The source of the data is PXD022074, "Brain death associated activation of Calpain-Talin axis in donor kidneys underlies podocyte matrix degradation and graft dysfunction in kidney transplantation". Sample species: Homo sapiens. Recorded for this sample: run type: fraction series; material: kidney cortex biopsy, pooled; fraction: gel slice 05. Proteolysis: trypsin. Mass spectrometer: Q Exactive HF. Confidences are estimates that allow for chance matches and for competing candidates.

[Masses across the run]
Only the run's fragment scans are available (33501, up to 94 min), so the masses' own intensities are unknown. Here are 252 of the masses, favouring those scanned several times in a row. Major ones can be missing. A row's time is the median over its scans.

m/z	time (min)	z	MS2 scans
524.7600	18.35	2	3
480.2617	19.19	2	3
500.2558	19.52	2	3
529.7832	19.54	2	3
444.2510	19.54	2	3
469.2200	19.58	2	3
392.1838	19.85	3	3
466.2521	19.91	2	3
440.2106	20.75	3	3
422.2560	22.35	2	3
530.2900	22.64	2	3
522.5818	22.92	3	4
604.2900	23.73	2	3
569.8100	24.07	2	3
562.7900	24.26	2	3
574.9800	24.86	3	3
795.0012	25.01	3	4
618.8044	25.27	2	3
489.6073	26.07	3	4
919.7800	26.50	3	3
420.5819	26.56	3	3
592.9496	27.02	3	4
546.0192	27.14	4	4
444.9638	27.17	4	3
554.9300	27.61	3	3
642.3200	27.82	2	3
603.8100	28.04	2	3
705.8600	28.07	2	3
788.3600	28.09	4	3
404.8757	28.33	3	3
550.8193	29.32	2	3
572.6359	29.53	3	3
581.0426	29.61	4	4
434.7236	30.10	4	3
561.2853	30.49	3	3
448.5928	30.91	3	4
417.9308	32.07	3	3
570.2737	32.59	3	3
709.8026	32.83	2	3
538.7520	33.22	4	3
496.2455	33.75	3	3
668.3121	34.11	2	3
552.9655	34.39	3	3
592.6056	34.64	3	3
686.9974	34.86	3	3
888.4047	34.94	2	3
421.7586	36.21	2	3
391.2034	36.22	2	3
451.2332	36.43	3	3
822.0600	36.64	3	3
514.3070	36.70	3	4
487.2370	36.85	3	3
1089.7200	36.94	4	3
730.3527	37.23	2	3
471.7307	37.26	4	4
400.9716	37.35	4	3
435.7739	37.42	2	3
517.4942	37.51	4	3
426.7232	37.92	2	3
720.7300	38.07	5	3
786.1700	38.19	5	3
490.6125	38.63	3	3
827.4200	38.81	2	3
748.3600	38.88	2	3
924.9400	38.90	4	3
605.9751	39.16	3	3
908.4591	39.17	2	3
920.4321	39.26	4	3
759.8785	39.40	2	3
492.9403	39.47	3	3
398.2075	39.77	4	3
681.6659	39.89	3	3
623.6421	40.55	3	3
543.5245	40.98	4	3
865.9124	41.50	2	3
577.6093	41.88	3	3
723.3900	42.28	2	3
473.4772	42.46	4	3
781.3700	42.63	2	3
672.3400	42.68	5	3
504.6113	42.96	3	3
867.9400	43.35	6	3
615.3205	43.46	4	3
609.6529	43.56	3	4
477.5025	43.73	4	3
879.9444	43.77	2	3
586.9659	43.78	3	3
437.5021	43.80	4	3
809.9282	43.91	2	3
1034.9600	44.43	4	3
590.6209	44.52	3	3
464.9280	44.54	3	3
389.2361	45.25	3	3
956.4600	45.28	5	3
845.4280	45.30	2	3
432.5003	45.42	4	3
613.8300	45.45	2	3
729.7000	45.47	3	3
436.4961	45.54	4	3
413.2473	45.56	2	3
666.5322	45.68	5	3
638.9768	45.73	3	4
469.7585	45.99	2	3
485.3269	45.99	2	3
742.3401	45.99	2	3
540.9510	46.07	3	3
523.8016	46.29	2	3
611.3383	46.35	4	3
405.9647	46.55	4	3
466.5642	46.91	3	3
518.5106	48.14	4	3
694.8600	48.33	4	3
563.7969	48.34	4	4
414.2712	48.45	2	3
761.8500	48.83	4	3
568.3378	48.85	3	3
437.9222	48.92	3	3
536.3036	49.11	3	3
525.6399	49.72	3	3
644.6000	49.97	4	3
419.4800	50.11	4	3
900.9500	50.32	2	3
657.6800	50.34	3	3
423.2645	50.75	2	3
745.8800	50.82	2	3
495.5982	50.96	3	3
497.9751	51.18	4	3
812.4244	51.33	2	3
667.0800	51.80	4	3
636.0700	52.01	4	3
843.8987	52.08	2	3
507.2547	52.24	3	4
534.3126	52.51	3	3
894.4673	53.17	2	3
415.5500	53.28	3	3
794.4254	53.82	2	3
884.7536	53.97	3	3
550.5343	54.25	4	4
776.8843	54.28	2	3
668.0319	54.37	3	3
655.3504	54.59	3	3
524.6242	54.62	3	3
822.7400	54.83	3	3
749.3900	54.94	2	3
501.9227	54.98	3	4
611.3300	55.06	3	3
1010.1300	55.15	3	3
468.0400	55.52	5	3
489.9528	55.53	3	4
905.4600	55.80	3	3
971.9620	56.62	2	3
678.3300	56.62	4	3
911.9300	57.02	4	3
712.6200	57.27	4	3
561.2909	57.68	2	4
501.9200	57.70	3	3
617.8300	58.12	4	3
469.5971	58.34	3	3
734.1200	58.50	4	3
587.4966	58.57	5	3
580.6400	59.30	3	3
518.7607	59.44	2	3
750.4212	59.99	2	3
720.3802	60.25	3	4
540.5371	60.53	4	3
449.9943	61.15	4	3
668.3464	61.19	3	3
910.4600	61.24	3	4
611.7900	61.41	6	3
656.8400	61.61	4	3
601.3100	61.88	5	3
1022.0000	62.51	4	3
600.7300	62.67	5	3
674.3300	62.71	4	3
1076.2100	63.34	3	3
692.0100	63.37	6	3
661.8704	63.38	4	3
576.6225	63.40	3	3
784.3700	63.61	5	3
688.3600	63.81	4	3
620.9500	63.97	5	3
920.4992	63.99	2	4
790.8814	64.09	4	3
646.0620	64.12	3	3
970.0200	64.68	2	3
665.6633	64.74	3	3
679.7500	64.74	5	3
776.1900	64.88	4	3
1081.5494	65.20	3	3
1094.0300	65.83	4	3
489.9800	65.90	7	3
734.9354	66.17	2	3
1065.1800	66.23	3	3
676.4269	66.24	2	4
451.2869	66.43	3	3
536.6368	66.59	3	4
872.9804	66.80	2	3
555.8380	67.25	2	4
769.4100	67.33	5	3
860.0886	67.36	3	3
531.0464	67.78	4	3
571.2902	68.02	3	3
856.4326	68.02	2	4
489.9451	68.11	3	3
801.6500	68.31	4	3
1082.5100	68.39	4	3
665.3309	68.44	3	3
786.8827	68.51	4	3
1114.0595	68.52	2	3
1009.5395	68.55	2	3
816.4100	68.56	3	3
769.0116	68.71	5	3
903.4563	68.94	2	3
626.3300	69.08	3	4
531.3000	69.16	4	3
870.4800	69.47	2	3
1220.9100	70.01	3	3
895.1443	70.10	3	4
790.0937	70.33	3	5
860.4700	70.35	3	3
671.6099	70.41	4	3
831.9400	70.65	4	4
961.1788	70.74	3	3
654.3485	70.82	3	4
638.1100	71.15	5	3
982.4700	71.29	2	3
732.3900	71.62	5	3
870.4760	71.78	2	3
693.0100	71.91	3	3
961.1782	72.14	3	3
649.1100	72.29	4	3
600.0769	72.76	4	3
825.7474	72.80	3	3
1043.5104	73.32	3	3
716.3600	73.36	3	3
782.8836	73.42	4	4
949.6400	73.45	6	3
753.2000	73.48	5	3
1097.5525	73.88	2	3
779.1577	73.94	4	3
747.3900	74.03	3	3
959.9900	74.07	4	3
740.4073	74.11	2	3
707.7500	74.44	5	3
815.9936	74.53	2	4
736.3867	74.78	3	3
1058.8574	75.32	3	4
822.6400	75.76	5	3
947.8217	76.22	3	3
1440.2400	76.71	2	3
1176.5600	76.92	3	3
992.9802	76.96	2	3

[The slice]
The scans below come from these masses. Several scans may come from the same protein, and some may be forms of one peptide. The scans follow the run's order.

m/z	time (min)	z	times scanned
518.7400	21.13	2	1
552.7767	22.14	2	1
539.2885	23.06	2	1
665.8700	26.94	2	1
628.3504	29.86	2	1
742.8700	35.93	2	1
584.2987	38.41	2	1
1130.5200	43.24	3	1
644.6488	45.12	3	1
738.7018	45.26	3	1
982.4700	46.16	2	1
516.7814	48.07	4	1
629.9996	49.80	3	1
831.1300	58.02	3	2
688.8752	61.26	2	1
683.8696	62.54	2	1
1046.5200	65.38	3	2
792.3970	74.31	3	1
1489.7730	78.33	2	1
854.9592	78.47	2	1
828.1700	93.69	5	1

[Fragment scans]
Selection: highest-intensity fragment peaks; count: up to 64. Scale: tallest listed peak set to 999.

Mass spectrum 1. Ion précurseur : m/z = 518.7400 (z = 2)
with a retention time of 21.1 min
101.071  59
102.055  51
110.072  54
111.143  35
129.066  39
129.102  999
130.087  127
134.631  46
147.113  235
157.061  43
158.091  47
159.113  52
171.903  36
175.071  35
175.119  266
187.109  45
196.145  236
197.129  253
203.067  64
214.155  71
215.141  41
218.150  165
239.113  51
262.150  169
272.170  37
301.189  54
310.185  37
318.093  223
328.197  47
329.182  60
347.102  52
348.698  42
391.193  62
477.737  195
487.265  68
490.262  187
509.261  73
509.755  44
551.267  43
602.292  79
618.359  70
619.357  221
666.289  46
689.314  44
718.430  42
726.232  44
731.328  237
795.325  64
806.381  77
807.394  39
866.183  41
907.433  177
Best hit: QIEDQM(+15.99)TR
Certainty: 0.90
Fragment matches: [(175.119, "y1"), (551.267, "y4"), (666.289, "y5"), (795.325, "y6"), (158.091, "y1-NH3"), (487.265, "y4-CH4SO"), (602.292, "y5-CH4SO"), (731.328, "y6-CH4SO"), (101.071, "a1"), (214.155, "a2"), (102.055, "immonium E")]

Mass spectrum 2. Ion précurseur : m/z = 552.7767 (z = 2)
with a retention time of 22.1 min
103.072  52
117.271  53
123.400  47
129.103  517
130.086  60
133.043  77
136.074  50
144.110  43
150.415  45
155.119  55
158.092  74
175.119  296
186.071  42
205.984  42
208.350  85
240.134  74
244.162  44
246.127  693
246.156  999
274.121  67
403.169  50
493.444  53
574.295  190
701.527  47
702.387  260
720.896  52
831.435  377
Best hit: C(+57.02)LEKNVDAR
Certainty: 0.99
Fragment matches: [(175.119, "y1"), (246.156, "y2"), (574.295, "y5"), (702.387, "y6"), (831.435, "y7"), (274.121, "b2"), (403.169, "b3"), (158.092, "y1-NH3"), (133.043, "a1"), (246.127, "a2")]

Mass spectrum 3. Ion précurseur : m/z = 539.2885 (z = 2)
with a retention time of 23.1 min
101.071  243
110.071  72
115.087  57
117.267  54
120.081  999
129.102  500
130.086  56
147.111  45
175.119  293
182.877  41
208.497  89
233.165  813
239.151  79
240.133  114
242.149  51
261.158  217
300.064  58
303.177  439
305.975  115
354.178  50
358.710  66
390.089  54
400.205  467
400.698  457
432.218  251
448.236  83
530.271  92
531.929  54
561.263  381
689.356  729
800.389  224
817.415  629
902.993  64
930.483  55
Best hit: FLQKEEQR
Certainty: 0.99
Fragment matches: [(175.119, "y1"), (303.177, "y2"), (432.218, "y3"), (561.263, "y4"), (689.356, "y5"), (817.415, "y6"), (930.483, "y7"), (261.158, "b2"), (800.389, "y6-NH3"), (400.205, "y6-H2O++"), (400.698, "y6-NH3++"), (233.165, "a2"), (242.149, "internal LQ"), (101.071, "immonium Q"), (120.081, "immonium F")]

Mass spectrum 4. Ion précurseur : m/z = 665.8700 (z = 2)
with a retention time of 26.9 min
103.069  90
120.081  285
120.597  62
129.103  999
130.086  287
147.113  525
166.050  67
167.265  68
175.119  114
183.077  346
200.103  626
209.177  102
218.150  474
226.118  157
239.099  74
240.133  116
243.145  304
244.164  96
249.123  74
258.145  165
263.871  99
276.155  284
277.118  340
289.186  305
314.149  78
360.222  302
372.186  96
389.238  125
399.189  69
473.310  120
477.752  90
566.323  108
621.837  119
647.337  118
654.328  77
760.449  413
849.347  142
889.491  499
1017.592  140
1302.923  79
Best hit: AQNKETSVLAAAK
Certainty: 0.99
Fragment matches: [(147.113, "y1"), (218.150, "y2"), (289.186, "y3"), (360.222, "y4"), (473.310, "y5"), (760.449, "y8"), (889.491, "y9"), (1017.592, "y10"), (566.323, "y11++"), (200.103, "b2"), (314.149, "b3"), (129.103, "y1-H2O"), (130.086, "y1-NH3"), (621.837, "y12-NH3++"), (183.077, "b2-NH3"), (654.328, "b6-H2O"), (477.752, "b9-NH3++"), (240.133, "internal KE-H2O"), (243.145, "internal NK"), (258.145, "internal KE"), (372.186, "internal NKE")]

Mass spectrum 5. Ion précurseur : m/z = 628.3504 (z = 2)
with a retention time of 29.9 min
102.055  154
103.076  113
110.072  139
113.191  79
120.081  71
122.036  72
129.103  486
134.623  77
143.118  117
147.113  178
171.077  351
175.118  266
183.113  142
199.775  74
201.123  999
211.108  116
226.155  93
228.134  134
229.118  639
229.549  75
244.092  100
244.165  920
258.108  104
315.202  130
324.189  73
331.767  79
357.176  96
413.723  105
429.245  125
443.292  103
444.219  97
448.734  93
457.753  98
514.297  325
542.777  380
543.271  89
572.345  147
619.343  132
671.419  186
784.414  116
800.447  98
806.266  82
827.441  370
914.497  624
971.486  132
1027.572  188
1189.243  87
Best hit: EVINEVEKAPK
Certainty: 0.99
Fragment matches: [(147.113, "y1"), (244.165, "y2"), (315.202, "y3"), (443.292, "y4"), (572.345, "y5"), (671.419, "y6"), (800.447, "y7"), (914.497, "y8"), (457.753, "y8++"), (1027.572, "y9"), (514.297, "y9++"), (229.118, "b2"), (129.103, "y1-H2O"), (226.155, "y2-H2O"), (211.108, "b2-H2O"), (324.189, "b3-H2O"), (102.055, "a1"), (201.123, "a2"), (619.343, "prec-H2O++"), (228.134, "internal IN"), (244.092, "internal NE"), (357.176, "internal INE")]

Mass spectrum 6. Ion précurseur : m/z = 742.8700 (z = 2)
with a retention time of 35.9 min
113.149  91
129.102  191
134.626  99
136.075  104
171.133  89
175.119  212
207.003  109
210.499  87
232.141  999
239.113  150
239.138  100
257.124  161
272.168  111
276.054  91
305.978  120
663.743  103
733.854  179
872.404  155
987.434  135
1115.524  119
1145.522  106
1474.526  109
Best hit: QQLKDQYFMQR
Certainty: 0.99
Fragment matches: [(175.119, "y1"), (872.404, "y6"), (987.434, "y7"), (1115.524, "y8"), (257.124, "b2"), (239.113, "b2-H2O"), (136.075, "immonium Y")]

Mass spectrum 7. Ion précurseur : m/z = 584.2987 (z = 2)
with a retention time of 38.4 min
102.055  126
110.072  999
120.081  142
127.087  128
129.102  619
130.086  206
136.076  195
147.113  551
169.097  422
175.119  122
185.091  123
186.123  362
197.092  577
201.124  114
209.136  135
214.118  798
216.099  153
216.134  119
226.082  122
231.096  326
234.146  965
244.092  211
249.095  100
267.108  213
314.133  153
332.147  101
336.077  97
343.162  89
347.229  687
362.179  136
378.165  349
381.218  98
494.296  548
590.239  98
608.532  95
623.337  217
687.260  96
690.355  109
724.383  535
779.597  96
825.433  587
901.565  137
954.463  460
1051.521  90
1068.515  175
Best hit: VNETTEFLSK
Certainty: 0.99
Fragment matches: [(147.113, "y1"), (234.146, "y2"), (347.229, "y3"), (494.296, "y4"), (623.337, "y5"), (724.383, "y6"), (825.433, "y7"), (954.463, "y8"), (1068.515, "y9"), (214.118, "b2"), (343.162, "b3"), (129.102, "y1-H2O"), (130.086, "y1-NH3"), (216.134, "y2-H2O"), (197.092, "b2-NH3"), (186.123, "a2"), (201.124, "internal LS"), (216.099, "internal NE-CO"), (226.082, "internal NE-H2O"), (231.096, "internal ET"), (244.092, "internal NE"), (378.165, "internal TEF"), (102.055, "immonium E"), (120.081, "immonium F")]

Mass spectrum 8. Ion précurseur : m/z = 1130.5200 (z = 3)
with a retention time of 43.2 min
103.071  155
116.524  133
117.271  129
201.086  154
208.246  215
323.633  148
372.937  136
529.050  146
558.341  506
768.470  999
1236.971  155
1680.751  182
Best hit: AEVTEEVEDGKEEDEEEETENSLPIPASKR selected as M+1
Certainty: 0.50
Competing matches: AEVTEEVEDGKEEDEEEETEN(+0.98)SLPIPASKR - 0.05
Either deamidation, or the instrument picked a heavier isotope.
Fragment matches for the leading candidate: [(558.341, "y5"), (768.470, "y7"), (201.086, "b2")]

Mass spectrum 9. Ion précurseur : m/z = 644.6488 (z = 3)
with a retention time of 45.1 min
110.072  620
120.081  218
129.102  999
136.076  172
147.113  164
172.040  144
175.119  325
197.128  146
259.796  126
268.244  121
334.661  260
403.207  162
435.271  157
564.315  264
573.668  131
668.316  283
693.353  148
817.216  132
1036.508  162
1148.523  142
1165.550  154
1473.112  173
Best hit: C(+57.02)KIEHVEQNTEEFLR
Certainty: 0.98
Fragment matches: [(175.119, "y1"), (435.271, "y3"), (564.315, "y4"), (693.353, "y5"), (1036.508, "y8"), (1165.550, "y9"), (668.316, "b5"), (334.661, "b5++"), (1148.523, "y9-NH3"), (110.072, "immonium H"), (120.081, "immonium F")]

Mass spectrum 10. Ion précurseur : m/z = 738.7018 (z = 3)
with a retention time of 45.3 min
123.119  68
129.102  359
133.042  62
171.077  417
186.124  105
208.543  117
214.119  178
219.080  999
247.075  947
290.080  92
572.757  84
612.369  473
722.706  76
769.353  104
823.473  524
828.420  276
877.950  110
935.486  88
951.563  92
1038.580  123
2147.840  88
Best hit: DMVNVC(+57.02)ETNLSKPNPPSLAK
Certainty: 0.90
Fragment matches: [(612.369, "y6"), (823.473, "y8"), (951.563, "y9"), (1038.580, "y10"), (828.420, "y15++"), (877.950, "y16++"), (247.075, "b2"), (129.102, "y1-H2O"), (219.080, "a2"), (186.124, "internal VN-CO"), (214.119, "internal VN"), (290.080, "internal C(+57.02)E"), (133.042, "immonium C(cam)")]

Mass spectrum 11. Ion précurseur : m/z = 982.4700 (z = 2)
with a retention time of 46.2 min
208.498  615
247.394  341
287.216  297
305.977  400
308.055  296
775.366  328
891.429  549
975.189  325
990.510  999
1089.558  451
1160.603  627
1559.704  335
Best hit: VGM(+15.99)EGGQEAVVVELQC(+57.02)SR
Certainty: 0.60
Fragment matches: [(891.429, "y7"), (990.510, "y8"), (1089.558, "y9"), (1160.603, "y10")]

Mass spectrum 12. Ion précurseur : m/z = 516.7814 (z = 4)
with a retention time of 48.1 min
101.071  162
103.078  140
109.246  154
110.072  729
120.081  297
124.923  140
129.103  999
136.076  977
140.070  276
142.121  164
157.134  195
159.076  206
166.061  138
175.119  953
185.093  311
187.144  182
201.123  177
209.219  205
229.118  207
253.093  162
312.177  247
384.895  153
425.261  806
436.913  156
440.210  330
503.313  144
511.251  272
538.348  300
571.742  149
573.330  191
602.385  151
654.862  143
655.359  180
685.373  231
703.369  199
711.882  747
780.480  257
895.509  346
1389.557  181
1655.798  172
Best hit: QTLDALNYLHDNKIIHR
Certainty: 0.99
Fragment matches: [(175.119, "y1"), (312.177, "y2"), (425.261, "y3"), (538.348, "y4"), (780.480, "y6"), (895.509, "y7"), (573.330, "y9++"), (654.862, "y10++"), (436.913, "y10+++"), (711.882, "y11++"), (703.369, "y11-NH3++"), (440.210, "b4-H2O"), (511.251, "b5-H2O"), (101.071, "a1"), (201.123, "internal LD-CO"), (229.118, "internal LD"), (253.093, "internal HD"), (110.072, "immonium H"), (136.076, "immonium Y"), (655.359, "y10++ iso1")]

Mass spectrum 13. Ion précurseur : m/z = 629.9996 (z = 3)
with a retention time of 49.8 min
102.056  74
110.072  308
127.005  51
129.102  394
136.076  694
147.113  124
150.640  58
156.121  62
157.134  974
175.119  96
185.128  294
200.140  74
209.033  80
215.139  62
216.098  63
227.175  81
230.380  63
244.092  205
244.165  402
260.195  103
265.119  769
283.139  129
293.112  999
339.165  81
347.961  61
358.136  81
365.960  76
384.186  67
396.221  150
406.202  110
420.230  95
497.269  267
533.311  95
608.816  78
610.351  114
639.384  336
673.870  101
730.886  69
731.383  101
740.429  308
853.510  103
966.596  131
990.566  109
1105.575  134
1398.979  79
Best hit: ALNENLQDTVEKIC(+57.02)IK
Certainty: 0.99
Fragment matches: [(147.113, "y1"), (260.195, "y2"), (420.230, "y3"), (533.311, "y4"), (990.566, "y8"), (1105.575, "y9"), (673.870, "y11++"), (730.886, "y12++"), (185.128, "b2"), (129.102, "y1-H2O"), (608.816, "y10-NH3++"), (157.134, "a2"), (358.136, "internal NEN"), (102.056, "immonium E"), (731.383, "y12++ iso1")]
Looks chimeric with: YEILTPNAIPK [z=2] - y2 244.165, b2 293.112, y6 639.384, y7 740.429, y8 853.510, y9 966.596

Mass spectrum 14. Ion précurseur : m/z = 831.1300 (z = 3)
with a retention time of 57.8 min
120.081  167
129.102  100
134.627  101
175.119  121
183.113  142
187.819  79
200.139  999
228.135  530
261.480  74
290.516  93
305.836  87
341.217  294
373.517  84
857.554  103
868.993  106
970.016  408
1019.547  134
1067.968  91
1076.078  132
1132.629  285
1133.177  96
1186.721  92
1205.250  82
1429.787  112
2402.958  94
Best hit: NILLVSDGHLQDESLTLQLVKR
Certainty: 0.90
Fragment matches: [(175.119, "y1"), (857.554, "y7"), (1186.721, "y10"), (1429.787, "y12"), (868.993, "y15++"), (970.016, "y17++"), (1019.547, "y18++"), (1076.078, "y19++"), (1132.629, "y20++"), (228.135, "b2"), (341.217, "b3"), (200.139, "a2")]

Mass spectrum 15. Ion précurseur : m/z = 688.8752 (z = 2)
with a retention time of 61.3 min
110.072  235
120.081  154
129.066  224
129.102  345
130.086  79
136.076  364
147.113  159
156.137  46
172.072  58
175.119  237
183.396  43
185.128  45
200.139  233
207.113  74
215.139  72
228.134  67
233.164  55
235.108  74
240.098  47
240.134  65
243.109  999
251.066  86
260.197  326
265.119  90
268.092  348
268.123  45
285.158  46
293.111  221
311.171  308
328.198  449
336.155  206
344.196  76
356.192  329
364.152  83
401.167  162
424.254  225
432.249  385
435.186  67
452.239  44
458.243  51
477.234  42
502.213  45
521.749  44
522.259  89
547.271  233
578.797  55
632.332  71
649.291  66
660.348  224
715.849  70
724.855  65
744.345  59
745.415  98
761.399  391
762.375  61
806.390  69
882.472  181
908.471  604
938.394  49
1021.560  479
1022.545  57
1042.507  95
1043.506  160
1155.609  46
Best hit: AGNILFTLDGDIK
Certainty: 0.99
Fragment matches: [(147.113, "y1"), (260.197, "y2"), (432.249, "y4"), (547.271, "y5"), (660.348, "y6"), (761.399, "y7"), (908.471, "y8"), (1021.560, "y9"), (129.066, "b2"), (243.109, "b3"), (356.192, "b4"), (129.102, "y1-H2O"), (130.086, "y1-NH3"), (328.198, "a4"), (172.072, "internal GN"), (200.139, "internal NI-CO"), (215.139, "internal TL"), (228.134, "internal NI"), (285.158, "internal GNI"), (401.167, "internal LDGD"), (477.234, "internal FTLD"), (120.081, "immonium F")]

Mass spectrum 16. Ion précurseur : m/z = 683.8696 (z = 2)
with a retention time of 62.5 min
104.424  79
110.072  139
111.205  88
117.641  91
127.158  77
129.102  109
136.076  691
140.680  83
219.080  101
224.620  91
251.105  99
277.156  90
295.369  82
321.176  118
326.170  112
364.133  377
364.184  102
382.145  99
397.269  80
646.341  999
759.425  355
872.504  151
Best hit: MSYLLLPLDSSK
Certainty: 0.99
Fragment matches: [(321.176, "y3"), (646.341, "y6"), (759.425, "y7"), (872.504, "y8"), (219.080, "b2"), (382.145, "b3"), (129.102, "y1-H2O"), (364.133, "b3-H2O"), (251.105, "internal SY"), (277.156, "internal YL"), (326.170, "internal PLD"), (364.184, "internal SYL"), (136.076, "immonium Y")]

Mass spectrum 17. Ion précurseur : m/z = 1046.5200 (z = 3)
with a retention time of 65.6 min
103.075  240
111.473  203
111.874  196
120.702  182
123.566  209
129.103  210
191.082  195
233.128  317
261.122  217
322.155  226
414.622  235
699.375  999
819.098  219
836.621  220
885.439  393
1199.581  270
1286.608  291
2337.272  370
Best hit: VSELIAKEDVDFLPYMSWQGEPQEAVR selected as M+1
Certainty: 0.60
Fragment matches: [(699.375, "y6"), (885.439, "y8"), (1199.581, "y10"), (1286.608, "y11")]

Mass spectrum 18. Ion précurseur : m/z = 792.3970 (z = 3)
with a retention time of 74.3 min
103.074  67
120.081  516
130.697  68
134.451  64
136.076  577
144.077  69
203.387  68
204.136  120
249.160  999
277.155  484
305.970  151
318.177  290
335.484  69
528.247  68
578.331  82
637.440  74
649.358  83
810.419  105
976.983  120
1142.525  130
Best hit: YIFPLDDKAAVC(+57.02)GFEAFINGK
Certainty: 0.90
Fragment matches: [(204.136, "y2"), (318.177, "y3"), (578.331, "y5"), (649.358, "y6"), (1142.525, "y10"), (277.155, "b2"), (249.160, "a2"), (120.081, "immonium F"), (136.076, "immonium Y")]

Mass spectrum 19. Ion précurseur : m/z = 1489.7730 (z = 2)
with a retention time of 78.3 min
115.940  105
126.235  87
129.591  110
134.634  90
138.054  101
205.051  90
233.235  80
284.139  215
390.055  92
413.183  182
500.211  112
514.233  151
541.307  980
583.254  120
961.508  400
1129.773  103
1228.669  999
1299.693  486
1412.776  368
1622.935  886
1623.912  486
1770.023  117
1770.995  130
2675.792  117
Best hit: VSPWETSTSSFFPILAPAVGSYLPPTAR
Certainty: 0.90
Fragment matches: [(541.307, "y5"), (961.508, "y9"), (1228.669, "y12"), (1299.693, "y13"), (1412.776, "y14"), (1622.935, "y16"), (1770.023, "y17"), (284.139, "internal PW"), (413.183, "internal PWE"), (500.211, "internal SPWE")]

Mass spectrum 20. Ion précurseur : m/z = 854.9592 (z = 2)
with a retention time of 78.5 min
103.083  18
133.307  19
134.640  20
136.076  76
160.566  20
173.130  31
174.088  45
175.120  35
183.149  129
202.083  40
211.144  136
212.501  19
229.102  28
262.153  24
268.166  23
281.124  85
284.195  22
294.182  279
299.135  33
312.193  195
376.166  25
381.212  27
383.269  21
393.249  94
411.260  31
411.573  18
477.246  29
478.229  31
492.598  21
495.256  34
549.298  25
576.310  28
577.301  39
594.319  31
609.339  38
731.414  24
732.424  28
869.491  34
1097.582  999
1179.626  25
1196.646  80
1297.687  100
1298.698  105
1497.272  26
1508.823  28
Best hit: NSPLTVPMFLSLFSR
Certainty: 0.99
Fragment matches: [(175.120, "y1"), (262.153, "y2"), (609.339, "y5"), (869.491, "y7"), (1097.582, "y9"), (549.298, "y9++"), (1196.646, "y10"), (1297.687, "y11"), (202.083, "b2"), (299.135, "b3"), (1179.626, "y10-NH3"), (281.124, "b3-H2O"), (495.256, "b5-H2O"), (594.319, "b6-H2O"), (174.088, "a2"), (183.149, "internal PL-CO"), (211.144, "internal PL"), (229.102, "internal PM"), (294.182, "internal PLT-H2O"), (312.193, "internal PLT"), (411.260, "internal PLTV"), (1298.698, "y11 iso1")]

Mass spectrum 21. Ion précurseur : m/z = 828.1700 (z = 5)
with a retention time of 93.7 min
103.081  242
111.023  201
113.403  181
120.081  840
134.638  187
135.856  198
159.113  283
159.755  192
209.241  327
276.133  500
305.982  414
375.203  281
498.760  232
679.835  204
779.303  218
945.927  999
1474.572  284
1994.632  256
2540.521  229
Best hit: no peptide assigned

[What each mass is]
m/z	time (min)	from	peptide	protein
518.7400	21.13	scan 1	QIEDQM(+15.99)TR	PARP4
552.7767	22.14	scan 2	C(+57.02)LEKNVDAR	SLK
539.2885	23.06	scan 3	FLQKEEQR	SLK
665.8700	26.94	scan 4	AQNKETSVLAAAK	SLK
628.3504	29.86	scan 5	EVINEVEKAPK	SLK
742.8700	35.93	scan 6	QQLKDQYFMQR	SLK
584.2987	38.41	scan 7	VNETTEFLSK	PARP4
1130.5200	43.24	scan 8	AEVTEEVEDGKEEDEEEETENSLPIPASKR selected as M+1 (uncertain)	SLK, if the peptide is right
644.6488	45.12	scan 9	C(+57.02)KIEHVEQNTEEFLR	PARP4
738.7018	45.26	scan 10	DMVNVC(+57.02)ETNLSKPNPPSLAK	PARP4
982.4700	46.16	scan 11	VGM(+15.99)EGGQEAVVVELQC(+57.02)SR (uncertain)	PARP4, if the peptide is right
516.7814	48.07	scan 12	QTLDALNYLHDNKIIHR	SLK
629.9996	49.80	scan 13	ALNENLQDTVEKIC(+57.02)IK	PARP4
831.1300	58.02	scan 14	NILLVSDGHLQDESLTLQLVKR	PARP4
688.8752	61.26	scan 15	AGNILFTLDGDIK	SLK
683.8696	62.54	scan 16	MSYLLLPLDSSK	SBF1
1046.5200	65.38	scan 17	VSELIAKEDVDFLPYMSWQGEPQEAVR selected as M+1 (uncertain)	PARP4, if the peptide is right
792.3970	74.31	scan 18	YIFPLDDKAAVC(+57.02)GFEAFINGK	PARP4
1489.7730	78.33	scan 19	VSPWETSTSSFFPILAPAVGSYLPPTAR	PARP4
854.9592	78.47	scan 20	NSPLTVPMFLSLFSR	MYBBP1A
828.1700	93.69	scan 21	no label	-

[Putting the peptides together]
- Scans 1, 7, 9, 10, 13, 14, 18 and 19: 8 peptides of Protein mono-ADP-ribosyltransferase PARP4 (PARP4, Q9UKK3). These scans cover residues 355-374, 380-394, 420-429, 657-677, 760-775, 971-992, 1038-1045 and 1305-1332 of its 1724 residues. Scans 11 and 17 may belong here too.
- Scans 2, 3, 4, 5, 6, 12 and 15: 7 peptides of STE20-like serine/threonine-protein kinase (SLK, Q9H2G2). These scans cover residues 51-63, 138-154, 158-170, 272-280, 836-843, 928-938 and 1025-1035 of its 1235 residues. Scan 8 may belong here too.